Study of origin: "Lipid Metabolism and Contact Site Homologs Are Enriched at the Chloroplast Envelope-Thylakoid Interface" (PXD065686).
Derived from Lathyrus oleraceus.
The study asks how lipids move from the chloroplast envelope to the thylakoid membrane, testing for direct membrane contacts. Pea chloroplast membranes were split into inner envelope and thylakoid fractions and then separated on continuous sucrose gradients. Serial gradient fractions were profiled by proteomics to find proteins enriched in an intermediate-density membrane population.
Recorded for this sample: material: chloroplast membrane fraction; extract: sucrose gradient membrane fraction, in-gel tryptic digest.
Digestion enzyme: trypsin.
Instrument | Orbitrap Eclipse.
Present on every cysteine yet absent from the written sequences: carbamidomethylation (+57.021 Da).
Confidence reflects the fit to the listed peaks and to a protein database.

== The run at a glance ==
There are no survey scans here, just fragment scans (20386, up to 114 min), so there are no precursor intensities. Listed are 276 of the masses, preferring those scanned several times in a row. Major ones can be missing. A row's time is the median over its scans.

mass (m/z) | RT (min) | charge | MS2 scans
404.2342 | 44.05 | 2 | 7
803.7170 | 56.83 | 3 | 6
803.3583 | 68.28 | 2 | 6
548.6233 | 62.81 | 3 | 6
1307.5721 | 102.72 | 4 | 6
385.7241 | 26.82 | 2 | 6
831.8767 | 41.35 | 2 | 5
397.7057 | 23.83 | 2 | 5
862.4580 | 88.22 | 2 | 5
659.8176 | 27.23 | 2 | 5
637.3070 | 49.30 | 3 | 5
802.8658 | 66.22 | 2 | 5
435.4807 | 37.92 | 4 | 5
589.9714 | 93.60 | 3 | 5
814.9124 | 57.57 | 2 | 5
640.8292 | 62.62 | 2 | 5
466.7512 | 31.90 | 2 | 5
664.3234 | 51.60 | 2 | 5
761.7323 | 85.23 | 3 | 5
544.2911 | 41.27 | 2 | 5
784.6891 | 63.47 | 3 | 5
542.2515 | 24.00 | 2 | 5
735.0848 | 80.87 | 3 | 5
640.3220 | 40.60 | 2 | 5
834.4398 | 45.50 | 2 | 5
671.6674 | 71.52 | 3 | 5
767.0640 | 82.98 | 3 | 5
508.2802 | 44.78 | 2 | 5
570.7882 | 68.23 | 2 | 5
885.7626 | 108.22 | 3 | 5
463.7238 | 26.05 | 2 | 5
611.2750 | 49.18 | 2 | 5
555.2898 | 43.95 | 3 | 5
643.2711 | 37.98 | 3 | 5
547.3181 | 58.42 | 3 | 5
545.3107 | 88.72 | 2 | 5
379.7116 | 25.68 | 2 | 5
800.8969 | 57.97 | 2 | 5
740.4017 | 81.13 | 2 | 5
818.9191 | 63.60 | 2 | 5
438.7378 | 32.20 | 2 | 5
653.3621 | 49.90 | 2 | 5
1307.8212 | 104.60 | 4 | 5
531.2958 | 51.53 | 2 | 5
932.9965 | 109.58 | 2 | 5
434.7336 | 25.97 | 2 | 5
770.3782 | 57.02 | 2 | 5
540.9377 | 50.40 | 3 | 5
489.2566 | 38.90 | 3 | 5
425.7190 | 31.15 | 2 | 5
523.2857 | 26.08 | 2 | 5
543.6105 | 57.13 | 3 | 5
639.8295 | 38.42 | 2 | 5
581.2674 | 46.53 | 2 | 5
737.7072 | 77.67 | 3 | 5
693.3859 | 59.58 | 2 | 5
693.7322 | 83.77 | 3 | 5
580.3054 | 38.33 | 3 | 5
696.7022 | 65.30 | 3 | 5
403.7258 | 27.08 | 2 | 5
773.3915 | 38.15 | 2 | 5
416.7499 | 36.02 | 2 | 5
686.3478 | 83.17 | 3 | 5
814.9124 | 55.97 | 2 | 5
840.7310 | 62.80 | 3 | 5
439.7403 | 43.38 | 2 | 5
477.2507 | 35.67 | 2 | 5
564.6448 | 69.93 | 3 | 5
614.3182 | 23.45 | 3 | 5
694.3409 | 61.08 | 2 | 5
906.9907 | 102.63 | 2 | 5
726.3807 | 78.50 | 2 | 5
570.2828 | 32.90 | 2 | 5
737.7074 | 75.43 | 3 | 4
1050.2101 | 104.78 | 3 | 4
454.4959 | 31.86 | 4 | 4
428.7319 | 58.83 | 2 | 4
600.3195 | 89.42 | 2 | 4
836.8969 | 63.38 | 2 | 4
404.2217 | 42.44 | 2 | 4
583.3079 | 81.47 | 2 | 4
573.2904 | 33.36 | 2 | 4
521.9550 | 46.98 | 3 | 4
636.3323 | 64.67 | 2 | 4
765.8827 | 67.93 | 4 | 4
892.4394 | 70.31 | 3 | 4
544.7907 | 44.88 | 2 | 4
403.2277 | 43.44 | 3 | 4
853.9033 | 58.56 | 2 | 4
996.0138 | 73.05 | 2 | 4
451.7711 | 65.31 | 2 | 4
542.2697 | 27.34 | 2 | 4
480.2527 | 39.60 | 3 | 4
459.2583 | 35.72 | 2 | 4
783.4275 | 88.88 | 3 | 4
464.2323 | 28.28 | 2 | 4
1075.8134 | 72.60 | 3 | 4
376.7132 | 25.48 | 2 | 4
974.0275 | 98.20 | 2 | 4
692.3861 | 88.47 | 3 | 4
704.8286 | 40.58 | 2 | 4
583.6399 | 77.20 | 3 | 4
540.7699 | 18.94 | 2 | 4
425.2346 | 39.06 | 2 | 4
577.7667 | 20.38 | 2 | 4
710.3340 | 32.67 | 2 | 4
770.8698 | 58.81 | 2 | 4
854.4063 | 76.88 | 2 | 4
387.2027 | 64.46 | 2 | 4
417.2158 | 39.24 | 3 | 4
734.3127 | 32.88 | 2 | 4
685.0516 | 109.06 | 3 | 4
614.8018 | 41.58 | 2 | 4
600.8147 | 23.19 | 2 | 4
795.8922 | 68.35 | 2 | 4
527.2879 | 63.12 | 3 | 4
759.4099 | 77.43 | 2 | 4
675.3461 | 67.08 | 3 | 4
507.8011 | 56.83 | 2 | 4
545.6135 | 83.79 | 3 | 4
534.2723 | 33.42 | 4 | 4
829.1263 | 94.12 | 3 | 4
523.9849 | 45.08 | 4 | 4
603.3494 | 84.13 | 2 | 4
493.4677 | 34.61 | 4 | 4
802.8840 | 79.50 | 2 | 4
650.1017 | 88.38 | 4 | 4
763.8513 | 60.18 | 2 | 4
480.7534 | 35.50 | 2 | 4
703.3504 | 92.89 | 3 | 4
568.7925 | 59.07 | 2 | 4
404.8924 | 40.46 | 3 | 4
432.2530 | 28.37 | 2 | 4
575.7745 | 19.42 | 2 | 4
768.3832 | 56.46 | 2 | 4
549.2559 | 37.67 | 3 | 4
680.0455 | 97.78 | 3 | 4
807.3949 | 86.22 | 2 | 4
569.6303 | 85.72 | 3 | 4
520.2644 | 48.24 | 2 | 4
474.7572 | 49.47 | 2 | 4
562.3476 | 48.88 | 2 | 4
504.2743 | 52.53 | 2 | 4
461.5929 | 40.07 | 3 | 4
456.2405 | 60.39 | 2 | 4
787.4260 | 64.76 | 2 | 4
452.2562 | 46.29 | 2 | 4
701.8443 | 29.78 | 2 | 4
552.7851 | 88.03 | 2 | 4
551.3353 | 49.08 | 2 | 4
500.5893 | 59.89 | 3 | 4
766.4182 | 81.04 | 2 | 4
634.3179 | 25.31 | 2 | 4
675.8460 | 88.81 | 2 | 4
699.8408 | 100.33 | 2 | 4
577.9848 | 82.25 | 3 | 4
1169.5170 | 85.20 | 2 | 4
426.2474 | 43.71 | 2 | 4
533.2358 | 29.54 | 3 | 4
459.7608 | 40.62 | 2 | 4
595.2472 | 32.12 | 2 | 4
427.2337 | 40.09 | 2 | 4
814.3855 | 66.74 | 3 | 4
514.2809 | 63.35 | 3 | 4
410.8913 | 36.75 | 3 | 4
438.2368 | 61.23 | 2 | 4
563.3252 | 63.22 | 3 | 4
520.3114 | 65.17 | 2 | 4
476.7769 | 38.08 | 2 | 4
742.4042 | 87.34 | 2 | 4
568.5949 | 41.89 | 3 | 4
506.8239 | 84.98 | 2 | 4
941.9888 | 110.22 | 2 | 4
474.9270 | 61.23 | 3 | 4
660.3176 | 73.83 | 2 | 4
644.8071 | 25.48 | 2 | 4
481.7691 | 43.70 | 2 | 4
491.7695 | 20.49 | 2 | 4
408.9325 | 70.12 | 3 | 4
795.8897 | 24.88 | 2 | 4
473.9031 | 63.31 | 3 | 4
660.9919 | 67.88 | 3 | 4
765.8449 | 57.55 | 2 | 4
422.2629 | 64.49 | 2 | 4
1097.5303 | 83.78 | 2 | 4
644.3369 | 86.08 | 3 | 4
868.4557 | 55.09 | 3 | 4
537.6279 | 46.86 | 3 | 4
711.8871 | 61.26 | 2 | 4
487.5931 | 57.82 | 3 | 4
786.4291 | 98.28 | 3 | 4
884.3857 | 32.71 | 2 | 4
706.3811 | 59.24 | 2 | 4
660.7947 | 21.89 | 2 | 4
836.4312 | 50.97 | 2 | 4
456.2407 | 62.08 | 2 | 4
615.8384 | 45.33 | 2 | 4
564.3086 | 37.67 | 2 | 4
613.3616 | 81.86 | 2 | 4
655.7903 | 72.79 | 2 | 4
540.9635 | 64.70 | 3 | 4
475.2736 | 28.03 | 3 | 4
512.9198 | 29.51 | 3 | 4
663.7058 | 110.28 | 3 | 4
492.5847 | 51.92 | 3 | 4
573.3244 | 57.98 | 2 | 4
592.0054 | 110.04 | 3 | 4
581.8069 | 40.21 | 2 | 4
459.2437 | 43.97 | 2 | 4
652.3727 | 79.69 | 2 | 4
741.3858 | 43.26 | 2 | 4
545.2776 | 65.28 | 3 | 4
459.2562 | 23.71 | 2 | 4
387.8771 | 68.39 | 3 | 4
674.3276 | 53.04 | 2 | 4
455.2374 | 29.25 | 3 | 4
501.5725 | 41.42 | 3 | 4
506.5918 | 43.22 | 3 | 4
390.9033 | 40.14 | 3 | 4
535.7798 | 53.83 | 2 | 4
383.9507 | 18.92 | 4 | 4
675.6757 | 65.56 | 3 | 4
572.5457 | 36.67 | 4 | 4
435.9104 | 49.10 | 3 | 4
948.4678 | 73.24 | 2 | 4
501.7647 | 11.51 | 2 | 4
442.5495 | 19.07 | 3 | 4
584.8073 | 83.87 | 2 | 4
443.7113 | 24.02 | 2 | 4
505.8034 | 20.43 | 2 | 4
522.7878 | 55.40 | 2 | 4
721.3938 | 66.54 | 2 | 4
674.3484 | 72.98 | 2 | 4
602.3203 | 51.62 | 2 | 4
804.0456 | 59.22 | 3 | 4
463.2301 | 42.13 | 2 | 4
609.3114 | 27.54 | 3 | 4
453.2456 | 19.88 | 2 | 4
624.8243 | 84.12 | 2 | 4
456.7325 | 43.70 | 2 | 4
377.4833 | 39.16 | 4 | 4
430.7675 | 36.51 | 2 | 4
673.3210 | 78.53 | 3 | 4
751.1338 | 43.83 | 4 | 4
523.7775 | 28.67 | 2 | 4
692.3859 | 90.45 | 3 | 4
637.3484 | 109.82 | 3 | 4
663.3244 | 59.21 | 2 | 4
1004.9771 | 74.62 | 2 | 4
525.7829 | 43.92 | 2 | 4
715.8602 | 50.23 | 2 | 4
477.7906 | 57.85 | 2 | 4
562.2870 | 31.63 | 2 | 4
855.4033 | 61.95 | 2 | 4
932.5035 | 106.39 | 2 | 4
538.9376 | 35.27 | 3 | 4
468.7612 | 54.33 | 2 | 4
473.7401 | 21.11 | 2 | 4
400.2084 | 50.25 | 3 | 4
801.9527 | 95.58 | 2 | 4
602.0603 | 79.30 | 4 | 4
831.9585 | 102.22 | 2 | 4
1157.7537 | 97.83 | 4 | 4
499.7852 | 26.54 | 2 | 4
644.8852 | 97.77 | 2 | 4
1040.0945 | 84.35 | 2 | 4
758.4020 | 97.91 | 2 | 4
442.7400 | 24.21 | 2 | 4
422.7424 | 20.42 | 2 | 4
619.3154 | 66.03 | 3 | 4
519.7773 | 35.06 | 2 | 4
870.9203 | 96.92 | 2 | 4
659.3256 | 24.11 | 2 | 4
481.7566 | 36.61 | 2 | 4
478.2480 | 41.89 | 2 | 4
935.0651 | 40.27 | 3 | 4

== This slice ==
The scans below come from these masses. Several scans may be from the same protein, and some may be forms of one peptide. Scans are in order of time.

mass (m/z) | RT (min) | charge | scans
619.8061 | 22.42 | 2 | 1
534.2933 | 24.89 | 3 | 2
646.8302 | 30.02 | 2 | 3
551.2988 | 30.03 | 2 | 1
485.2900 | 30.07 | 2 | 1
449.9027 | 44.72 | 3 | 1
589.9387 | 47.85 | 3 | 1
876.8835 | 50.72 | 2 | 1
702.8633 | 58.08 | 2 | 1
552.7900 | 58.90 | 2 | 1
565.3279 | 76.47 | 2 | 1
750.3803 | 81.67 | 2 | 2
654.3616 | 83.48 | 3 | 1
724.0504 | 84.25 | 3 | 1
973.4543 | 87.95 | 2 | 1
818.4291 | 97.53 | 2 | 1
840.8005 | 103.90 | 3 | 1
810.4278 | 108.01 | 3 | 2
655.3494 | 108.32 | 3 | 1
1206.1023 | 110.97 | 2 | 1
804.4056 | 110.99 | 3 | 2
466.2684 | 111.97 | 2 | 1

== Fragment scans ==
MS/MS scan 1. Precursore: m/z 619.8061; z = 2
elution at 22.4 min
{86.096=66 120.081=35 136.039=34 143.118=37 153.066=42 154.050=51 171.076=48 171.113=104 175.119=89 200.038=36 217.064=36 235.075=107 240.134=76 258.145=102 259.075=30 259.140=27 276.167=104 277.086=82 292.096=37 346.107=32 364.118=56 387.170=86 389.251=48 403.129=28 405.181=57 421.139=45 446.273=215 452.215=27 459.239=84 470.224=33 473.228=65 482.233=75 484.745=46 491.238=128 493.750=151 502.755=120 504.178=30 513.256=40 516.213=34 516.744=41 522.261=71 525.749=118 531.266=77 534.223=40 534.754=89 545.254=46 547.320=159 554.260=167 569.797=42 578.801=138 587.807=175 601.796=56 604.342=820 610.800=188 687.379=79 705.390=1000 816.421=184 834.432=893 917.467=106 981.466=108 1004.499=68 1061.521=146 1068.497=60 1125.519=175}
Explained peaks: 86.10 = imm(L/I), 143.12 = a2, 171.11 = b2, 175.12 = y1, 217.06 = int. SM(ox)-H2O, 235.08 = int. SM(ox), 240.13 = b3-H2O, 258.15 = b3, 259.08 = int. M(ox)E-H2O, 259.14 = y2-NH3, 276.17 = y2, 277.09 = int. M(ox)E, 292.10 = int. GSM(ox), 346.11 = int. SM(ox)E-H2O, 364.12 = int. SM(ox)E, 387.17 = b4-H2O, 389.25 = y3, 405.18 = b4, 421.14 = int. GSM(ox)E, 446.27 = y4, 459.24 = y9-CH4SO++, 470.22 = b5-CH4SO, 482.23 = y9-H2O++, 491.24 = y9++, 502.76 = y10-CH4SO++, 516.21 = b5-H2O, 525.75 = y10-H2O++, 534.22 = b5, 534.75 = y10++, 547.32 = y5, 554.26 = y11-H2O++, 587.81 = precursor-CH4SO++, 604.34 = y6, 610.80 = precursor-H2O++, 687.38 = y7-H2O, 705.39 = y7, 816.42 = y8-H2O, 834.43 = y8, 917.47 = y9-CH4SO, 981.47 = y9, 1004.50 = y10-CH4SO, 1061.52 = y11-CH4SO, 1068.50 = y10, 1125.52 = y11
Plausible peptides:
1) LGSM(ox)ETGTGLTR | 0.99
From: Tripeptidyl-peptidase 2 (KIW84_065364, A0A9D5A9N1)

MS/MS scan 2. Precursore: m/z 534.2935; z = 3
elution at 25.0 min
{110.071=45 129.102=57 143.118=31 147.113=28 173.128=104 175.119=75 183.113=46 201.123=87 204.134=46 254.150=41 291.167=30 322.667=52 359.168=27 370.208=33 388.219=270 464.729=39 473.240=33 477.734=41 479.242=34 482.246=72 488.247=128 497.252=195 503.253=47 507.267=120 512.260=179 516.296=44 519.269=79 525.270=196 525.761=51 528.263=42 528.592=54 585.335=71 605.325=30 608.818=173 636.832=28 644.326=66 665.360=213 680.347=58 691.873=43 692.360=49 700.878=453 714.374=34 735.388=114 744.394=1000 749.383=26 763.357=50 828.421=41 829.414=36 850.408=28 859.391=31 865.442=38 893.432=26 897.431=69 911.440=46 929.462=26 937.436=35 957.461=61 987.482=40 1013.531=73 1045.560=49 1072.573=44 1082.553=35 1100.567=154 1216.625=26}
Explained peaks: 129.10 = y1-H2O, 147.11 = y1, 173.13 = a2, 183.11 = b2-H2O, 201.12 = b2, 204.13 = y2, 254.15 = b3-H2O, 291.17 = y3, 370.21 = y4-H2O, 388.22 = y4, 477.73 = b9-H2O++, 608.82 = y11++, 665.36 = y12++, 691.87 = y13-H2O++, 692.36 = y13-NH3++, 700.88 = y13++, 735.39 = y14-H2O++, 744.39 = y14++, 1072.57 = a10, 1082.55 = b10-H2O, 1100.57 = b10, 1216.63 = y11
Plausible peptides:
1) ISALSNDRDKLPSGK | 0.99
From: Tripeptidyl-peptidase 2 (KIW84_065364, A0A9D5A9N1)
Likely also present: RTVLDENEHGFQR/3 at m/z 534.27, with 175.12 = y1, 507.27 = y4, 585.34 = b5, 644.33 = y5, 714.37 = b6, 828.42 = b7, 957.46 = b8

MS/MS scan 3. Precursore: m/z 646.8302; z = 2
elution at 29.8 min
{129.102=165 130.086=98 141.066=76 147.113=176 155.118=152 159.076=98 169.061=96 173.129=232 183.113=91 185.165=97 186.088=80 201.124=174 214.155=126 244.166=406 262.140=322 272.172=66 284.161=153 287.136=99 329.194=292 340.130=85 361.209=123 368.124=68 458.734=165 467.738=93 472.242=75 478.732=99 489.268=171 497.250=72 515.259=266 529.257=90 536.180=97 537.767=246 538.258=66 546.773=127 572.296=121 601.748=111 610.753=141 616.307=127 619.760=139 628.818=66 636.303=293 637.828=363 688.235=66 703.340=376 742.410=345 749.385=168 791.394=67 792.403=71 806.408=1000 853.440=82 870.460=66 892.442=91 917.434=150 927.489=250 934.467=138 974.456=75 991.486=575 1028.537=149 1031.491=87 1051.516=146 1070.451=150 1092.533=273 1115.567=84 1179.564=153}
Explained peaks: 129.10 = y1-H2O, 130.09 = y1-NH3, 141.07 = int. TG-H2O, 147.11 = y1, 159.08 = int. TG, 173.13 = a2, 183.11 = b2-H2O, 186.09 = int. GQ, 201.12 = b2, 262.14 = y2, 284.16 = b3-H2O, 287.14 = int. TGQ, 361.21 = y3, 458.73 = y8-H2O++, 467.74 = y8++, 472.24 = y4-NH3, 489.27 = y4, 537.77 = y10-H2O++, 538.26 = y10-NH3++, 546.77 = y10++, 636.30 = y5, 637.83 = precursor-H2O++, 742.41 = y7-CH4SO, 749.39 = y6, 806.41 = y7, 917.43 = y8-NH3, 927.49 = y9-CH4SO, 934.47 = y8, 974.46 = y9-NH3, 991.49 = y9, 1028.54 = y10-CH4SO, 1092.53 = y10, 1115.57 = y11-CH4SO, 1179.56 = y11
Plausible peptides:
1) LSTGQGLM(ox)QVDK | 0.99
From: Tripeptidyl-peptidase 2 (KIW84_065364, A0A9D5A9N1)

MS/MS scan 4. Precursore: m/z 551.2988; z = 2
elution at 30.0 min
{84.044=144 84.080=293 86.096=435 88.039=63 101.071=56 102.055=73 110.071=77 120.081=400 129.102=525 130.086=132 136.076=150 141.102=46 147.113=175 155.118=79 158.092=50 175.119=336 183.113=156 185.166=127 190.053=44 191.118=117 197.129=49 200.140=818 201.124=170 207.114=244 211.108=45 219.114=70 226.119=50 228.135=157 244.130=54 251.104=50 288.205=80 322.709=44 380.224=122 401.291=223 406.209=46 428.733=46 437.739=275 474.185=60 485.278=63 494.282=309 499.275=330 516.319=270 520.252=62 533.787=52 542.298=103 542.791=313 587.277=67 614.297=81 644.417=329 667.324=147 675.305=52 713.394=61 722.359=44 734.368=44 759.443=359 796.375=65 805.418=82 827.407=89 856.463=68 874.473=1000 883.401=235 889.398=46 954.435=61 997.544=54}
Explained peaks: 84.08 = imm(K-NH3), 86.10 = imm(L/I), 88.04 = imm(D), 158.09 = y1-NH3, 175.12 = y1, 200.14 = a2, 211.11 = b2-NH3, 228.14 = b2, 244.13 = int. DK, 288.21 = y2, 322.71 = y5++, 380.22 = y6++, 401.29 = y3, 428.73 = y7-H2O++, 437.74 = y7++, 474.19 = int. DDKD, 485.28 = y8-H2O++, 494.28 = y8++, 516.32 = y4, 542.30 = precursor-H2O++, 542.79 = precursor-NH3++, 644.42 = y5, 759.44 = y6, 856.46 = y7-H2O, 874.47 = y7
Plausible peptides:
1) NLDDKDIIR | 0.99
From: Tripeptidyl-peptidase 2 (KIW84_065364, A0A9D5A9N1)

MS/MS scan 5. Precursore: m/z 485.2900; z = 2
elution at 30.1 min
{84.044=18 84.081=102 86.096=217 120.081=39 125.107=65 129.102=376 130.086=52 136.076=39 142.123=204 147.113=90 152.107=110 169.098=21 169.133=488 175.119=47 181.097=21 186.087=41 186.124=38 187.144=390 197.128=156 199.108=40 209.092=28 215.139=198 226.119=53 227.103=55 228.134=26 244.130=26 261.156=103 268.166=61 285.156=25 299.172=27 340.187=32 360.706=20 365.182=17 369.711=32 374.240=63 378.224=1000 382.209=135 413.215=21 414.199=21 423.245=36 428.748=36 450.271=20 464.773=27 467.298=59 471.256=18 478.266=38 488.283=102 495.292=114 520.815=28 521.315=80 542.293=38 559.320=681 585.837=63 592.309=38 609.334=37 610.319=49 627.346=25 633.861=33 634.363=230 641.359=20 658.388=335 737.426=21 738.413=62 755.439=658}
Explained peaks: 84.08 = imm(K-NH3), 86.10 = imm(L/I), 129.10 = y1-H2O, 130.09 = y1-NH3, 147.11 = y1, 181.10 = int. TP-H2O, 186.09 = int. AN, 187.14 = a2, 197.13 = b2-H2O, 199.11 = int. TP, 215.14 = b2, 228.13 = int. NL, 244.13 = y2-NH3, 261.16 = y2, 268.17 = int. PVA, 285.16 = int. VAN, 299.17 = int. ANL, 369.71 = y7-NH3++, 374.24 = y3, 378.22 = y7++, 382.21 = int. PVAN, 413.22 = int. ANLN, 428.75 = y8++, 471.26 = y4-NH3, 488.28 = y4, 495.29 = int. PVANL, 542.29 = y5-NH3, 559.32 = y5, 609.33 = int. PVANLN, 641.36 = y6-NH3, 658.39 = y6, 738.41 = y7-NH3, 755.44 = y7
Plausible peptides:
1) LTPVANLNK | 0.99
From: Tripeptidyl-peptidase 2 (KIW84_065364, A0A9D5A9N1)

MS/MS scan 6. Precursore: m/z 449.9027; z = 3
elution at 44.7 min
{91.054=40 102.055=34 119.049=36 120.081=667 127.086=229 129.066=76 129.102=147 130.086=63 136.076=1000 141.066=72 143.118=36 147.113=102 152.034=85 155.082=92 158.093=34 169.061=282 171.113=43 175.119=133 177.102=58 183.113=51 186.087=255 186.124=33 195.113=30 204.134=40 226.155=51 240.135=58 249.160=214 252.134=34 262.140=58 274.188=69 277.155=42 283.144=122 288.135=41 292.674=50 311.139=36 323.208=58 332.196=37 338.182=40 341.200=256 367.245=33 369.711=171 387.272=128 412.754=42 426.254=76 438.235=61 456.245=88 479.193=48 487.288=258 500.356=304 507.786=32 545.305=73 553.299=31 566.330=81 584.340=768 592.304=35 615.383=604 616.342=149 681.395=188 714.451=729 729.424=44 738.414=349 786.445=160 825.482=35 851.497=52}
Explained peaks: 102.06 = a1, 120.08 = imm(F), 127.09 = int. GP-CO, 129.10 = y1-H2O, 130.09 = y1-NH3, 136.08 = imm(Y), 143.12 = int. LG-CO, 147.11 = y1, 155.08 = int. GP, 169.06 = b2-H2O, 171.11 = int. LG, 195.11 = int. PP, 226.16 = int. PK, 249.16 = int. YL-CO, 252.13 = int. GPP, 262.14 = y2, 277.16 = int. YL, 283.14 = int. FY-CO, 292.67 = y5++, 311.14 = int. FY, 323.21 = int. PPK, 332.20 = y6-H2O++, 341.20 = y6++, 369.71 = y7++, 426.25 = y8++, 438.24 = int. PPKD, 479.19 = b4-H2O, 487.29 = y4, 507.79 = y9++, 566.33 = y5-H2O, 584.34 = y5, 681.40 = y6, 738.41 = y7, 851.50 = y8
Plausible peptides:
1) EGFYLGPPPKDK | 0.99
From: Tripeptidyl-peptidase 2 (KIW84_065364, A0A9D5A9N1)
Likely also present: GQVDLIVR/2 at m/z 450.27, with 175.12 = y1, 186.09 = b2, 274.19 = y2, 387.27 = y3, 500.36 = y4, 615.38 = y5, 714.45 = y6

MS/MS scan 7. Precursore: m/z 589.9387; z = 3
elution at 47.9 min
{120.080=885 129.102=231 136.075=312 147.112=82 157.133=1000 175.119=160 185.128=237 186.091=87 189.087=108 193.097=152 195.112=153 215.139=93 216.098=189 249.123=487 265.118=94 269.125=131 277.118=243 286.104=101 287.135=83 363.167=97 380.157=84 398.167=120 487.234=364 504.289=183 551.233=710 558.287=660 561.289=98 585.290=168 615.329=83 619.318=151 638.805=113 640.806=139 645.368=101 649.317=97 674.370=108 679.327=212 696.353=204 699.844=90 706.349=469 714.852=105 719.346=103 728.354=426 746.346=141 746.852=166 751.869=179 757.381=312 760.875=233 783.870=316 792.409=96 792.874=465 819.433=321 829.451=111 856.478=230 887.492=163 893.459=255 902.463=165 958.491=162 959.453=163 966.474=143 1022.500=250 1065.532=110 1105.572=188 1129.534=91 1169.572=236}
Explained peaks: 120.08 = imm(F), 136.08 = imm(Y), 175.12 = y1, 249.12 = a2, 277.12 = b2, 363.17 = int. SQF, 504.29 = y4, 619.32 = y5, 638.81 = y10++, 706.35 = y6, 746.35 = y12++, 746.85 = y12++ isotope, 819.43 = y7, 966.47 = y8, 1065.53 = y9-CH4SO, 1129.53 = y9
Plausible peptides:
1) FESQFYM(ox)ISDSNKR | 0.99
From: Tripeptidyl-peptidase 2 (KIW84_065364, A0A9D5A9N1)
Likely also present: ALEGTQFETLKPCM(ox)K/3 at m/z 590.29, with 147.11 = y1, 185.13 = b2, 551.23 = y4, 679.33 = y5, 792.41 = y6, 893.46 = y7, 1022.50 = y8, 1169.57 = y9

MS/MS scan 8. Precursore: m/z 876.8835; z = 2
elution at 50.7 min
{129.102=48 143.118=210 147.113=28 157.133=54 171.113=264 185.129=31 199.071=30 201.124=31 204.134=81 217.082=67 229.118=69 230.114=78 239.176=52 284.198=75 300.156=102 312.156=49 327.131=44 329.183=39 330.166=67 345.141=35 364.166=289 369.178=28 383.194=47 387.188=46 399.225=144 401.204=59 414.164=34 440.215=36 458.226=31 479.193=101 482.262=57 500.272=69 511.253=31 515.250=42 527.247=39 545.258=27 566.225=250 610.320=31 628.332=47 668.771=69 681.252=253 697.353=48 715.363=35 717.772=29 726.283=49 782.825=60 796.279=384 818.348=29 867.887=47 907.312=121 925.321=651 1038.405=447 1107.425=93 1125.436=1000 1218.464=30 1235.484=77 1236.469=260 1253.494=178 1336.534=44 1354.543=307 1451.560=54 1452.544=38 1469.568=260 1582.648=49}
Explained peaks: 129.10 = y1-H2O, 143.12 = a2, 147.11 = y1, 157.13 = int. AL-CO, 171.11 = b2, 185.13 = int. AL, 199.07 = int. DT-H2O, 201.12 = int. SL, 204.13 = y2, 217.08 = int. DT, 229.12 = int. LD, 230.11 = int. TQ, 284.20 = b3, 300.16 = int. ALD, 312.16 = int. LDT-H2O, 327.13 = int. DTQ-H2O, 329.18 = int. QSL, 330.17 = int. LDT, 345.14 = int. DTQ, 364.17 = y3, 399.23 = b4, 401.20 = int. ALDT, 458.23 = int. LDTQ, 479.19 = y4, 482.26 = b5-H2O, 500.27 = b5, 566.23 = y5, 610.32 = b6-H2O, 628.33 = b6, 668.77 = y12-H2O++, 681.25 = y6, 697.35 = b7-H2O, 715.36 = b7, 726.28 = y13-H2O++, 782.83 = y14-H2O++, 796.28 = y7, 818.35 = y15-H2O++, 867.89 = precursor-H2O++, 907.31 = y8-H2O, 925.32 = y8, 1038.41 = y9, 1107.43 = y10-H2O, 1125.44 = y10, 1235.48 = y11-H2O, 1236.47 = y11-NH3, 1253.49 = y11, 1336.53 = y12-H2O, 1354.54 = y12, 1451.56 = y13-H2O, 1452.54 = y13-NH3, 1469.57 = y13, 1582.65 = y14
Plausible peptides:
1) VALDTQSLEDDSDCGK | 0.99
From: Tripeptidyl-peptidase 2 (KIW84_065364, A0A9D5A9N1)

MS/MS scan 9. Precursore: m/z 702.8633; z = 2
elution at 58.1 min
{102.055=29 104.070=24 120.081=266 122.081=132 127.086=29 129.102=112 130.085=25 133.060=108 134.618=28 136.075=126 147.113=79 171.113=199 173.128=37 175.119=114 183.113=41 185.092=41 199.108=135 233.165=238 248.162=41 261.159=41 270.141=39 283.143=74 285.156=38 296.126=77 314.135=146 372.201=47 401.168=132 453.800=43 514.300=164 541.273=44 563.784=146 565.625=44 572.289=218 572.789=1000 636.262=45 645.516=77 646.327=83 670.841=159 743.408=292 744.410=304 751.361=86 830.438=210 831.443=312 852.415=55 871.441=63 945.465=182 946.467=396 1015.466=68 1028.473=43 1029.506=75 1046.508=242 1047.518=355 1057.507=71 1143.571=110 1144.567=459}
Explained peaks: no assignments
Plausible peptides: no confident match
Part of the spectrum fits: LFPTDSPETLQR/2 at m/z 702.36, with 175.12 = y1, 261.16 = b2, 743.41 = y6, 830.44 = y7, 945.47 = y8, 1046.51 = y9, 1143.57 = y10

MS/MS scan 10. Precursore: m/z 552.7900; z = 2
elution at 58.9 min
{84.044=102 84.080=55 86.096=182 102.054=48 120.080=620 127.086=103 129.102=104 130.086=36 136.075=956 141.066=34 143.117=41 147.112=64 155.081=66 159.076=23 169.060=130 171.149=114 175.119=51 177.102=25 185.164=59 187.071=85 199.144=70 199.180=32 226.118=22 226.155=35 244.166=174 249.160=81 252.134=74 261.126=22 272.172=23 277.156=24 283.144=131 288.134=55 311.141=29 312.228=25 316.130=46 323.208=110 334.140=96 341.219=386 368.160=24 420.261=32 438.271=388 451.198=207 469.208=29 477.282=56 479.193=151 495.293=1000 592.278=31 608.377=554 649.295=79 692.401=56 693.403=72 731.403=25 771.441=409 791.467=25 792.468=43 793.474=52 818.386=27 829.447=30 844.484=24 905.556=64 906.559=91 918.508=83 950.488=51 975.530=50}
Relative to scan 6, the neutral mass is about 243.12 Da lighter. Recurring here: scan 6's y1. Moved by the same mass: scan 6's y4 to 244.17 (y2 here), y5 to 341.22 (y3 here), y6 to 438.27 (y4 here), y7 to 495.29 (y5 here), y8 to 608.38 (y6 here).
Explained peaks: 84.04 = imm(E-H2O), 84.08 = imm(K-NH3), 86.10 = imm(L/I), 102.05 = a1, 120.08 = imm(F), 127.09 = int. GP-CO, 129.10 = y1-H2O, 130.09 = y1-NH3, 136.08 = imm(Y), 147.11 = y1, 155.08 = int. GP, 159.08 = a2, 169.06 = b2-H2O, 187.07 = b2, 226.16 = y2-H2O, 244.17 = y2, 249.16 = int. YL-CO, 252.13 = int. GPP, 277.16 = int. YL, 283.14 = int. FY-CO, 311.14 = int. FY, 316.13 = b3-H2O, 323.21 = y3-H2O, 334.14 = b3, 341.22 = y3, 368.16 = int. GFY, 420.26 = y4-H2O, 438.27 = y4, 479.19 = b4-H2O, 495.29 = y5, 592.28 = b5-H2O, 608.38 = y6, 649.30 = b6-H2O, 771.44 = y7, 918.51 = y8, 975.53 = y9
Plausible peptides:
1) EGFYLGPPPK | 0.99
From: Tripeptidyl-peptidase 2 (KIW84_065364, A0A9D5A9N1)

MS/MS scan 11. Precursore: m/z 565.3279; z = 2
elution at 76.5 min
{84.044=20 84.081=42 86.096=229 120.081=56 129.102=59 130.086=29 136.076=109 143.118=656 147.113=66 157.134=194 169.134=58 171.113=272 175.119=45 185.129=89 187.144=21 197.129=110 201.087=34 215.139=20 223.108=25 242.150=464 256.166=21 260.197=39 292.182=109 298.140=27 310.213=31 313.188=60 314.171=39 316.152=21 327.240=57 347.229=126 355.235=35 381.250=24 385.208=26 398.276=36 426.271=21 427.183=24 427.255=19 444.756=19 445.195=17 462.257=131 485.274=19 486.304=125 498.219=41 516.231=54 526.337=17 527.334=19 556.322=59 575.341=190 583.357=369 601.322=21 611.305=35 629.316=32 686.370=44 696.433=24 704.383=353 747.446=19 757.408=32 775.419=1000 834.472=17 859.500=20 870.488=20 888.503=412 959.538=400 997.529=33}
Explained peaks: 84.04 = imm(E-H2O), 84.08 = imm(K-NH3), 86.10 = imm(L/I), 129.10 = y1-H2O, 130.09 = y1-NH3, 143.12 = a2, 147.11 = y1, 157.13 = int. LA-CO, 171.11 = b2, 185.13 = int. LA, 201.09 = int. AE, 242.15 = b3, 256.17 = int. ALA, 260.20 = y2, 298.14 = int. IDS-H2O, 314.17 = int. LAE, 316.15 = int. IDS, 327.24 = a4, 347.23 = y3, 355.24 = b4, 385.21 = int. ALAE, 398.28 = a5, 426.27 = b5, 427.26 = int. LAEI, 444.76 = y8++, 445.20 = int. EIDS, 462.26 = y4, 556.32 = precursor-H2O++, 575.34 = y5, 686.37 = y6-H2O, 704.38 = y6, 757.41 = y7-H2O, 775.42 = y7, 870.49 = y8-H2O, 888.50 = y8, 959.54 = y9
Plausible peptides:
1) GLALAEIDSLK | 0.99
From: Tripeptidyl-peptidase 2 (KIW84_065364, A0A9D5A9N1)

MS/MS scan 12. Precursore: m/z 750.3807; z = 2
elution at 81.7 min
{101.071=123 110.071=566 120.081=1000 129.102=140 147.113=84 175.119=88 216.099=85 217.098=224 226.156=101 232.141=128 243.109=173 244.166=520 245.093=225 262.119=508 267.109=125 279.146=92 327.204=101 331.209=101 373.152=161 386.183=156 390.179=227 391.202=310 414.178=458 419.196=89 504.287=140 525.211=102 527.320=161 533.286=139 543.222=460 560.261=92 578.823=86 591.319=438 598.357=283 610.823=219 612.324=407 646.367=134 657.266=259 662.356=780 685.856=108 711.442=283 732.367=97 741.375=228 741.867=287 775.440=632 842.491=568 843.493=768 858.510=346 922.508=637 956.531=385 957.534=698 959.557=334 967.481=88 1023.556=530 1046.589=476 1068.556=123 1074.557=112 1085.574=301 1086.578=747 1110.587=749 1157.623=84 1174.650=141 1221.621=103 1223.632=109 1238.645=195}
Explained peaks: 101.07 = imm(Q), 120.08 = imm(F), 129.10 = y1-H2O, 147.11 = y1, 216.10 = int. QS, 226.16 = y2-H2O, 243.11 = int. NQ, 244.17 = y2, 245.09 = b2-NH3, 262.12 = b2, 327.20 = y3-CH4SO, 373.15 = b3-NH3, 390.18 = b3, 391.20 = y3, 419.20 = int. ASLM(ox), 504.29 = y4, 527.32 = y5-CH4SO, 591.32 = y5, 598.36 = y6-CH4SO, 610.82 = y11-H2O++, 662.36 = y6, 711.44 = y7-CH4SO, 741.38 = precursor-H2O++, 741.87 = precursor-NH3++, 775.44 = y7, 858.51 = y8-CH4SO, 922.51 = y8, 959.56 = y9-CH4SO, 1023.56 = y9, 1046.59 = y10-CH4SO, 1110.59 = y10, 1174.65 = y11-CH4SO, 1221.62 = y11-NH3, 1238.65 = y11
Plausible peptides:
1) FNQSTFLASLM(ox)PK | 0.99
From: Tripeptidyl-peptidase 2 (KIW84_065364, A0A9D5A9N1)

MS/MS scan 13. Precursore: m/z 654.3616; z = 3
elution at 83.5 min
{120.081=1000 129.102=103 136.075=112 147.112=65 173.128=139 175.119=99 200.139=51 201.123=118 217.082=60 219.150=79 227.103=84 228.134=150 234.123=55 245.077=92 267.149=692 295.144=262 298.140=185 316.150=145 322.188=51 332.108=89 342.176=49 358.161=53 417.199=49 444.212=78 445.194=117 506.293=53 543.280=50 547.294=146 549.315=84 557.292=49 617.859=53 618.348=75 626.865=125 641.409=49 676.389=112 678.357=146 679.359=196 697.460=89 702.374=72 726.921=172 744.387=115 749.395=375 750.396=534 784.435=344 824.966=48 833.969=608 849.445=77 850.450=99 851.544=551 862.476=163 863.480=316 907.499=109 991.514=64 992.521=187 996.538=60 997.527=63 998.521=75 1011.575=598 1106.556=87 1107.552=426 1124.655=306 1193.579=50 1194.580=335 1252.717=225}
Explained peaks: 120.08 = imm(F), 129.10 = y1-H2O, 147.11 = y1, 173.13 = int. TV-CO, 200.14 = int. VQ-CO, 201.12 = int. TV, 217.08 = int. DT, 228.13 = int. VQ, 267.15 = a2, 295.14 = b2, 298.14 = int. VDT-H2O, 316.15 = int. VDT, 506.29 = y8++, 618.35 = y10-NH3++, 626.87 = y10++, 641.41 = y5, 676.39 = y11++, 726.92 = y12++, 784.44 = y13++, 824.97 = y14-H2O++, 833.97 = y14++, 851.54 = y7, 907.50 = y15++, 1011.58 = y8, 1124.66 = y9, 1252.72 = y10
Plausible peptides:
1) FFVDTVQICPLQRPLK | 0.99
From: Tripeptidyl-peptidase 2 (KIW84_065364, A0A9D5A9N1)

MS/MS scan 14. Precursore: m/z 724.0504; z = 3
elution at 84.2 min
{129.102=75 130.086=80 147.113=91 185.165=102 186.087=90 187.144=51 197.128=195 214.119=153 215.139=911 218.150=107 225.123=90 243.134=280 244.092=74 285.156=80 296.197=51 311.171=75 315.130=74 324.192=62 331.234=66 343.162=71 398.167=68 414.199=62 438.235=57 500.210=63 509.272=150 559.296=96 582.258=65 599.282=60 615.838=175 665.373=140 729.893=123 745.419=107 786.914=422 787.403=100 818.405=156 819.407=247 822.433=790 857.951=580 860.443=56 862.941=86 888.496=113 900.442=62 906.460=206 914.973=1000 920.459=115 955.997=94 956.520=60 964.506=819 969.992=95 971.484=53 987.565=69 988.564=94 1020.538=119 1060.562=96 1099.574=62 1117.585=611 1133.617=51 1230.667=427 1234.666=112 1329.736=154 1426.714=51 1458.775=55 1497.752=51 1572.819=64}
Explained peaks: 129.10 = y1-H2O, 130.09 = y1-NH3, 147.11 = y1, 186.09 = int. NA, 214.12 = int. VN, 215.14 = a2, 218.15 = y2, 225.12 = b2-H2O, 243.13 = b2, 244.09 = int. NE, 285.16 = int. VNA, 315.13 = int. ANE, 324.19 = b3-H2O, 331.23 = y3, 343.16 = int. NEV, 414.20 = int. ANEV, 438.24 = b4-H2O, 509.27 = b5-H2O, 559.30 = y10++, 615.84 = y11++, 665.37 = y12++, 729.89 = y13++, 745.42 = y6, 786.91 = y14++, 822.43 = y15++, 857.95 = y16++, 860.44 = y7, 906.46 = y17-NH3++, 914.97 = y17++, 920.46 = b17++, 956.00 = y18-NH3++, 964.51 = y18++, 1060.56 = y9, 1099.57 = y10-H2O, 1117.59 = y10, 1230.67 = y11, 1329.74 = y12, 1458.78 = y13, 1572.82 = y14
Plausible peptides:
1) EIVNAANEVIGSIDREELAK | 0.99
From: Tripeptidyl-peptidase 2 (KIW84_065364, A0A9D5A9N1)

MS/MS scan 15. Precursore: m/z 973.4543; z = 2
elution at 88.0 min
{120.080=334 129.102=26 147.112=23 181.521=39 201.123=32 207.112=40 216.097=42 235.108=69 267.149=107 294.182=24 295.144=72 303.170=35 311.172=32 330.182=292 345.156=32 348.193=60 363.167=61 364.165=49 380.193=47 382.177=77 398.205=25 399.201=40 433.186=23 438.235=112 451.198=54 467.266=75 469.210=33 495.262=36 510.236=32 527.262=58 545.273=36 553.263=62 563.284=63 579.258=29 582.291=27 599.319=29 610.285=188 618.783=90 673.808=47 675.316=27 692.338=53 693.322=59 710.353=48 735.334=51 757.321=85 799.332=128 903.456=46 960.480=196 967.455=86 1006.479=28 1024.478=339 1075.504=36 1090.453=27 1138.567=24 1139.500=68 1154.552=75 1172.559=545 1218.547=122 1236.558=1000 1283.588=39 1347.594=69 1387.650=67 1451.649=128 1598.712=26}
Explained peaks: 120.08 = imm(F), 129.10 = y1-H2O, 147.11 = y1, 201.12 = b2, 207.11 = int. SF-CO, 216.10 = int. SQ, 235.11 = int. SF, 267.15 = int. FF-CO, 294.18 = y2, 295.14 = int. FF, 330.18 = b3-H2O, 345.16 = int. FSQ-H2O, 348.19 = b3, 363.17 = int. FSQ, 364.17 = int. SFF-H2O, 382.18 = int. SFF, 438.24 = y4, 467.27 = a4, 469.21 = int. SFFS, 495.26 = b4, 510.24 = int. FFSQ, 553.26 = y5, 582.29 = b5, 610.29 = y6, 618.78 = y12++, 673.81 = y13-H2O++, 692.34 = b6-H2O, 693.32 = b6-NH3, 710.35 = b6, 757.32 = y7, 903.46 = y9-CH4SO, 960.48 = y10-CH4SO, 967.46 = y9, 1024.48 = y10, 1075.50 = y11-CH4SO, 1139.50 = y11, 1172.56 = b11-NH3, 1218.55 = y12-H2O, 1236.56 = y12, 1347.59 = y13-NH3, 1387.65 = y14-CH4SO, 1451.65 = y14, 1598.71 = y15
Plausible peptides:
1) LSFFSQPDGPLM(ox)GN(deam)GSFK | 0.99
From: Tripeptidyl-peptidase 2 (KIW84_065364, A0A9D5A9N1)

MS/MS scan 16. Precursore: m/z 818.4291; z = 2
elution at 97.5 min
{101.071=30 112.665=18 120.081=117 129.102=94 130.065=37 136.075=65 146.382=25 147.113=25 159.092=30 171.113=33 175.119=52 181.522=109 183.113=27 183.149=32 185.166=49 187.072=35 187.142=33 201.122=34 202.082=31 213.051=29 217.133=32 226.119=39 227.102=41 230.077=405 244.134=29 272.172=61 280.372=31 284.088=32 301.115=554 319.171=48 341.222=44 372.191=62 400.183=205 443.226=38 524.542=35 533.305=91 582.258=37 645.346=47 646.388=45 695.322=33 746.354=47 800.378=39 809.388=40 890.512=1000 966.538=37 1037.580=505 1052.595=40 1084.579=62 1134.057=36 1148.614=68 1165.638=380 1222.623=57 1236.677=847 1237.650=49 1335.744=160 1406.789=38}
Explained peaks: 101.07 = imm(Q), 120.08 = imm(F), 171.11 = int. AV, 175.12 = y1, 183.11 = int. LS-H2O, 187.07 = int. DA, 201.12 = int. LS, 202.08 = a2, 213.05 = b2-NH3, 230.08 = b2, 284.09 = b3-NH3, 301.12 = b3, 319.17 = y3, 372.19 = a4, 400.18 = b4, 533.31 = y5, 582.26 = b6-NH3, 646.39 = y6, 746.35 = b7, 890.51 = y8, 1037.58 = y9, 1148.61 = y10-NH3, 1165.64 = y10, 1236.68 = y11, 1335.74 = y12, 1406.79 = y13
Plausible peptides:
1) NDAVAQFPFLTLSGR | 0.99
From: FAD/NAD(P)-binding domain-containing protein (KIW84_074358, A0A9D4ZWS1)

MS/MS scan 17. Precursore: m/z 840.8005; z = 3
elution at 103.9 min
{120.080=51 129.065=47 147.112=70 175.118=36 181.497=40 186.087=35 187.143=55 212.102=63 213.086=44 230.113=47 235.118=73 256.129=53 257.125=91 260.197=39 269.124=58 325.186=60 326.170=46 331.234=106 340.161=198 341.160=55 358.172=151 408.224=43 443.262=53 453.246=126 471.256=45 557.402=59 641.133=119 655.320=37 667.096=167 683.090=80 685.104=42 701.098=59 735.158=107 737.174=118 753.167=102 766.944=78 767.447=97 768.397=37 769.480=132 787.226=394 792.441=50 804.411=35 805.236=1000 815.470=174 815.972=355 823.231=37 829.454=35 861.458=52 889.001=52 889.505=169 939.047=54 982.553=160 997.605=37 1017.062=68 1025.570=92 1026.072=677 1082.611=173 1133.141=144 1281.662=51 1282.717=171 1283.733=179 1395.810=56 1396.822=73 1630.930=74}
Explained peaks: 120.08 = imm(F), 129.07 = b2, 147.11 = y1, 257.13 = b3, 260.20 = y2, 325.19 = int. NLP, 326.17 = int. LPD, 331.23 = y3, 340.16 = b4-H2O, 358.17 = b4, 443.26 = a5, 453.25 = b5-H2O, 471.26 = b5, 557.40 = y5, 766.94 = y14++, 767.45 = y14++ isotope, 769.48 = y7, 815.47 = y15++, 889.00 = y16++, 1017.06 = y19-NH3++, 1025.57 = y19++, 1395.81 = y13, 1396.82 = y13 isotope
Plausible peptides:
1) AGQTISSVFPHLGTQNLPDLIAIK | 0.99
From: Probable N-acetyl-gamma-glutamyl-phosphate reductase, chloroplastic (KIW84_063014, A0A9D5A921)

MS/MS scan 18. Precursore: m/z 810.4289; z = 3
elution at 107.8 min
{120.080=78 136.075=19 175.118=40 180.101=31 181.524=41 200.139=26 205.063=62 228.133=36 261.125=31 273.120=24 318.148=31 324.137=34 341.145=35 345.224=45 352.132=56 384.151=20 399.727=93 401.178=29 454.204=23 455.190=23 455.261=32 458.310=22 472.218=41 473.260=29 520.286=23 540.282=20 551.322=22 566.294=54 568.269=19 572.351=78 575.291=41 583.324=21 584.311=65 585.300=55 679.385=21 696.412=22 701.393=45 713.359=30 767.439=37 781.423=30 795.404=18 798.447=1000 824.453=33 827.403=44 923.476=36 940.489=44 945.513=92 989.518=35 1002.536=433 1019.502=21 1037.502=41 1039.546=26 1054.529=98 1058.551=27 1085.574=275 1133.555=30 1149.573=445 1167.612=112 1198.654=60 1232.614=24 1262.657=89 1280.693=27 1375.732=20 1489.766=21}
Explained peaks: 120.08 = imm(F), 175.12 = y1, 200.14 = int. NL-CO, 205.06 = int. M(ox)G, 228.13 = int. NL, 261.13 = int. IM(ox), 273.12 = b4, 318.15 = int. IM(ox)G, 341.15 = int. PEN, 345.22 = y3, 352.13 = int. M(ox)GF, 384.15 = b5-NH3, 399.73 = y7++, 401.18 = b5, 454.20 = b6-H2O, 455.19 = b6-NH3, 455.26 = int. NLNL, 458.31 = y4, 472.22 = b6, 473.26 = y8++, 568.27 = b7-NH3, 572.35 = y5, 575.29 = y10++, 585.30 = b7, 701.39 = y6, 713.36 = b8, 781.42 = y7-NH3, 798.45 = y7, 827.40 = b9, 940.49 = b10, 945.51 = y8, 1002.54 = y9, 1037.50 = b11-NH3, 1054.53 = b11, 1085.57 = y10-CH4SO, 1149.57 = y10, 1167.61 = b12, 1198.65 = y11-CH4SO, 1262.66 = y11, 1280.69 = b13, 1375.73 = y12
Plausible peptides:
1) GASGQALQNLNLIM(ox)GFPENLGLR | 0.99
From: Probable N-acetyl-gamma-glutamyl-phosphate reductase, chloroplastic (KIW84_063014, A0A9D5A921)

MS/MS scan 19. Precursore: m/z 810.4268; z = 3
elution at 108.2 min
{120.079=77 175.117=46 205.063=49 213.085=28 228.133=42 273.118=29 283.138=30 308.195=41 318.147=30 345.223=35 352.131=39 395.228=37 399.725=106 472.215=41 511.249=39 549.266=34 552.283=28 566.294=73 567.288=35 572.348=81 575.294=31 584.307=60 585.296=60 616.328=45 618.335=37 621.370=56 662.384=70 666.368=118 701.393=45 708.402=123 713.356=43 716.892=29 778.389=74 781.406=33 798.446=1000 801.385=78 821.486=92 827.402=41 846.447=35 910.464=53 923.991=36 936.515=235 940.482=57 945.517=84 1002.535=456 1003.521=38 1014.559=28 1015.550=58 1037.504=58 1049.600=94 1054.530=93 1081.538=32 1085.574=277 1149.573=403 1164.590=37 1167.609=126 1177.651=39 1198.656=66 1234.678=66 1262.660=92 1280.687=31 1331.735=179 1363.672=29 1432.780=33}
Same precursor as scan 18 and at about the same time. The peaks in common include that scan's y6, y7, y7++, y8, y9, y10, y10++ and y11.
Explained peaks: 120.08 = imm(F), 175.12 = y1, 205.06 = int. M(ox)G, 228.13 = int. NL, 273.12 = b4, 318.15 = int. IM(ox)G, 345.22 = y3, 352.13 = int. M(ox)GF, 399.73 = y7++, 472.22 = b6, 511.25 = int. PENLG, 566.29 = y10-H2O++, 567.29 = b7-H2O, 572.35 = y5, 575.29 = y10++, 585.30 = b7, 701.39 = y6, 713.36 = b8, 781.41 = y7-NH3, 798.45 = y7, 827.40 = b9, 940.48 = b10, 945.52 = y8, 1002.54 = y9, 1037.50 = b11-NH3, 1054.53 = b11, 1085.57 = y10-CH4SO, 1149.57 = y10, 1167.61 = b12, 1198.66 = y11-CH4SO, 1262.66 = y11, 1280.69 = b13
Plausible peptides:
1) GASGQALQNLNLIM(ox)GFPENLGLR | 0.99
From: Probable N-acetyl-gamma-glutamyl-phosphate reductase, chloroplastic (KIW84_063014, A0A9D5A921)

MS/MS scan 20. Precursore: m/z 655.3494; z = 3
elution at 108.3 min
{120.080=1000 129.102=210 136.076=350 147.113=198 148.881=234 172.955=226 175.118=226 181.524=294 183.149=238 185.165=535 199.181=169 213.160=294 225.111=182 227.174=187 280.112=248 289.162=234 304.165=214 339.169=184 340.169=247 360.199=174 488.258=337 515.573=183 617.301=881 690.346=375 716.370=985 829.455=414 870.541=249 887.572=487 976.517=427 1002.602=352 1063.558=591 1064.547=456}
Explained peaks: no assignments
Plausible peptides: unidentified
Part of the spectrum fits: LVYEANPLSFIVEQAGGR/3 at m/z 655.02, with 175.12 = y1, 213.16 = b2, 289.16 = y3, 360.20 = y4, 488.26 = y5, 617.30 = y6, 690.35 = b6, 716.37 = y7, 829.46 = y8, 976.52 = y9, 1063.56 = y10

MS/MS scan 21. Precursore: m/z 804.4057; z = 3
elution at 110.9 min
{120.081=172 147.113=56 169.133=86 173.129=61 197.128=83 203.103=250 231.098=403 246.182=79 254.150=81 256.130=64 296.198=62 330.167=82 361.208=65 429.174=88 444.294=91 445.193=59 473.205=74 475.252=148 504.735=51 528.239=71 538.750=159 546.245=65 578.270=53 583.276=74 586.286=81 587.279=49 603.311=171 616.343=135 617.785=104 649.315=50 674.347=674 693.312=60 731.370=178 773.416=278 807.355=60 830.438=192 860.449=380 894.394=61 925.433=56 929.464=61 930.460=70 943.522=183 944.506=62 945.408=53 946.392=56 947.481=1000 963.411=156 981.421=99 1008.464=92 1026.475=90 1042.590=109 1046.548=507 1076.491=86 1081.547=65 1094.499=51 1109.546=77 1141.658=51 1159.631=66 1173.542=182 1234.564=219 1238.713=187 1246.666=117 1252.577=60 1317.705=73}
Explained peaks: 120.08 = imm(F), 147.11 = y1, 203.10 = a2, 231.10 = b2, 246.18 = y2, 330.17 = b3, 361.21 = y3, 429.17 = int. AQND, 445.19 = b4, 475.25 = y4, 546.25 = b5, 586.29 = y5-NH3, 603.31 = y5, 674.35 = y6, 693.31 = b6, 773.42 = y7, 807.36 = b7, 860.45 = y8, 894.39 = b8, 929.46 = y9-H2O, 930.46 = y9-NH3, 947.48 = y9, 963.41 = b9-H2O, 981.42 = b9, 1046.55 = y10, 1076.49 = b10-H2O, 1094.50 = b10, 1159.63 = y11, 1234.56 = b12-H2O, 1246.67 = y12, 1252.58 = b12, 1317.71 = y13
Plausible peptides:
1) TEVDTFNSSLASLVSSVAQNDVK | 0.99
From: Maintenance of Photosystem II under High light 2 C-terminal domain-containing protein (KIW84_041312, A0A9D4X9L1)

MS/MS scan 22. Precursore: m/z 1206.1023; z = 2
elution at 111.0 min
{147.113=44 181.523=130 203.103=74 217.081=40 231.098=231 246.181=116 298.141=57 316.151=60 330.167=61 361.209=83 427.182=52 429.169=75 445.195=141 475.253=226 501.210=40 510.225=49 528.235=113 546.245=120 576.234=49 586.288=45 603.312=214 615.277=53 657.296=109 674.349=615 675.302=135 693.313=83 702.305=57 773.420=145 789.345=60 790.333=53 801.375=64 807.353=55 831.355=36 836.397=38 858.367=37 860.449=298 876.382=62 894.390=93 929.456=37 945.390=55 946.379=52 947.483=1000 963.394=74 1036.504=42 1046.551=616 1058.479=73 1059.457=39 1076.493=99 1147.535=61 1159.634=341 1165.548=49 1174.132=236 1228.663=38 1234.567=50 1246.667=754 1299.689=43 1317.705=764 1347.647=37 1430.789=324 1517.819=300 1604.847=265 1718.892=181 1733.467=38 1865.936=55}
The same neutral mass as scan 21, at another charge and at about the same time. Shared peaks include that scan's y6, y7, y8, y9, y10, y11, y12 and y13.
Explained peaks: 147.11 = y1, 203.10 = a2, 217.08 = int. DT, 231.10 = b2, 246.18 = y2, 298.14 = int. VDT-H2O, 316.15 = int. VDT, 330.17 = b3, 361.21 = y3, 427.18 = b4-H2O, 445.20 = b4, 475.25 = y4, 528.24 = b5-H2O, 546.25 = b5, 586.29 = y5-NH3, 603.31 = y5, 674.35 = y6, 675.30 = b6-H2O, 693.31 = b6, 773.42 = y7, 789.35 = b7-H2O, 790.33 = b7-NH3, 807.35 = b7, 860.45 = y8, 876.38 = b8-H2O, 894.39 = b8, 947.48 = y9, 1046.55 = y10, 1076.49 = b10-H2O, 1147.54 = b11-H2O, 1159.63 = y11, 1165.55 = b11, 1228.66 = y12-H2O, 1234.57 = b12-H2O, 1246.67 = y12, 1299.69 = y13-H2O, 1317.71 = y13, 1347.65 = b13-H2O, 1430.79 = y14, 1517.82 = y15, 1604.85 = y16, 1718.89 = y17
Plausible peptides:
1) TEVDTFNSSLASLVSSVAQNDVK | 0.99
From: Maintenance of Photosystem II under High light 2 C-terminal domain-containing protein (KIW84_041312, A0A9D4X9L1)

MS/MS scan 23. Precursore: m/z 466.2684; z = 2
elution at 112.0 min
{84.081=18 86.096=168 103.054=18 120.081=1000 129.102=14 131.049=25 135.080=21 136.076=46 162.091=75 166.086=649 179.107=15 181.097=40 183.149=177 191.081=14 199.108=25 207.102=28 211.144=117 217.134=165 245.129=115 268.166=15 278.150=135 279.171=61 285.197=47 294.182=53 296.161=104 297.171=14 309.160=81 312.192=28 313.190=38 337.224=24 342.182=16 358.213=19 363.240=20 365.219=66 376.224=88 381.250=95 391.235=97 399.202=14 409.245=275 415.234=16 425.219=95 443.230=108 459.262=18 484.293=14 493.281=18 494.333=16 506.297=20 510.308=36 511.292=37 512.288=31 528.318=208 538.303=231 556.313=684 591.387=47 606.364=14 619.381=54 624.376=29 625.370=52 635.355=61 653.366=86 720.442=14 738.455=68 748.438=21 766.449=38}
Explained peaks: 86.10 = imm(L/I), 120.08 = imm(F), 166.09 = y1, 181.10 = int. PT-H2O, 183.15 = int. LP-CO, 199.11 = int. PT, 211.14 = int. LP, 217.13 = a2, 245.13 = b2, 278.15 = int. PPT-H2O, 279.17 = y2, 294.18 = int. PTL-H2O, 296.16 = int. PPT, 312.19 = int. PTL, 342.18 = b3, 358.21 = y3-H2O, 376.22 = y3, 409.25 = int. PPTL, 415.23 = a4, 425.22 = b4-H2O, 443.23 = b4, 506.30 = int. PPTLP, 528.32 = a5, 538.30 = b5-H2O, 556.31 = b5, 619.38 = int. PPTLPL, 625.37 = a6, 635.36 = b6-H2O, 653.37 = b6, 738.46 = a7, 748.44 = b7-H2O, 766.45 = b7
Plausible peptides:
1) FPPTLPLF | 0.99
From: Tripeptidyl-peptidase 2 (KIW84_065364, A0A9D5A9N1)

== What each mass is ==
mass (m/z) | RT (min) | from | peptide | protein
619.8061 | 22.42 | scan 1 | LGSM(ox)ETGTGLTR | Tripeptidyl-peptidase 2 (A0A9D5A9N1)
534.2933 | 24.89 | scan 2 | ISALSNDRDKLPSGK | Tripeptidyl-peptidase 2 (A0A9D5A9N1)
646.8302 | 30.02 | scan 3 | LSTGQGLM(ox)QVDK | Tripeptidyl-peptidase 2 (A0A9D5A9N1)
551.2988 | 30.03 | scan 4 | NLDDKDIIR | Tripeptidyl-peptidase 2 (A0A9D5A9N1)
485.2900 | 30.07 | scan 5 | LTPVANLNK | Tripeptidyl-peptidase 2 (A0A9D5A9N1)
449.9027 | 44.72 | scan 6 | EGFYLGPPPKDK | Tripeptidyl-peptidase 2 (A0A9D5A9N1)
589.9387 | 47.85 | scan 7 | FESQFYM(ox)ISDSNKR | Tripeptidyl-peptidase 2 (A0A9D5A9N1)
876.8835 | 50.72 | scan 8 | VALDTQSLEDDSDCGK | Tripeptidyl-peptidase 2 (A0A9D5A9N1)
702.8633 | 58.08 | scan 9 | no label | -
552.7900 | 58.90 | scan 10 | EGFYLGPPPK | Tripeptidyl-peptidase 2 (A0A9D5A9N1)
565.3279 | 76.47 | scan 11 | GLALAEIDSLK | Tripeptidyl-peptidase 2 (A0A9D5A9N1)
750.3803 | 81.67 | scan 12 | FNQSTFLASLM(ox)PK | Tripeptidyl-peptidase 2 (A0A9D5A9N1)
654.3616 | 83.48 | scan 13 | FFVDTVQICPLQRPLK | Tripeptidyl-peptidase 2 (A0A9D5A9N1)
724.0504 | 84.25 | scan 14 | EIVNAANEVIGSIDREELAK | Tripeptidyl-peptidase 2 (A0A9D5A9N1)
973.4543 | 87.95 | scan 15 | LSFFSQPDGPLM(ox)GN(deam)GSFK | Tripeptidyl-peptidase 2 (A0A9D5A9N1)
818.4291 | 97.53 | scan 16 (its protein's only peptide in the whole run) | NDAVAQFPFLTLSGR | FAD/NAD(P)-binding domain-containing protein (A0A9D4ZWS1) (rests on one peptide)
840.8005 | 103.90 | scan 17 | AGQTISSVFPHLGTQNLPDLIAIK | Probable N-acetyl-gamma-glutamyl-phosphate reductase, chloroplastic (A0A9D5A921)
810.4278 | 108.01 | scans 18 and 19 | GASGQALQNLNLIM(ox)GFPENLGLR | Probable N-acetyl-gamma-glutamyl-phosphate reductase, chloroplastic (A0A9D5A921)
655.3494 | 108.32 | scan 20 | no label | -
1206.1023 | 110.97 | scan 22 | TEVDTFNSSLASLVSSVAQNDVK | Maintenance of Photosystem II under High light 2 C-terminal domain-containing protein (A0A9D4X9L1)
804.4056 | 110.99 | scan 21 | TEVDTFNSSLASLVSSVAQNDVK | Maintenance of Photosystem II under High light 2 C-terminal domain-containing protein (A0A9D4X9L1)
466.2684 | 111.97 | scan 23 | FPPTLPLF | Tripeptidyl-peptidase 2 (A0A9D5A9N1)

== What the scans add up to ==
- Scans 1, 2, 3, 4, 5, 6, 7, 8, 10, 11, 12, 13, 14, 15 and 23: 15 peptides of Tripeptidyl-peptidase 2 (KIW84_065364, A0A9D5A9N1). These scans cover residues 108-120, 311-326, 410-421, 607-618, 807-822, 905-913, 925-939, 974-987, 1033-1059, 1069-1080, 1214-1233, 1268-1278 and 1390-1397 of its 1397 residues.
- Scans 17, 18 and 19: 2 peptides of Probable N-acetyl-gamma-glutamyl-phosphate reductase, chloroplastic (KIW84_063014, A0A9D5A921). These scans cover residues 107-130 and 385-407 of its 413 residues.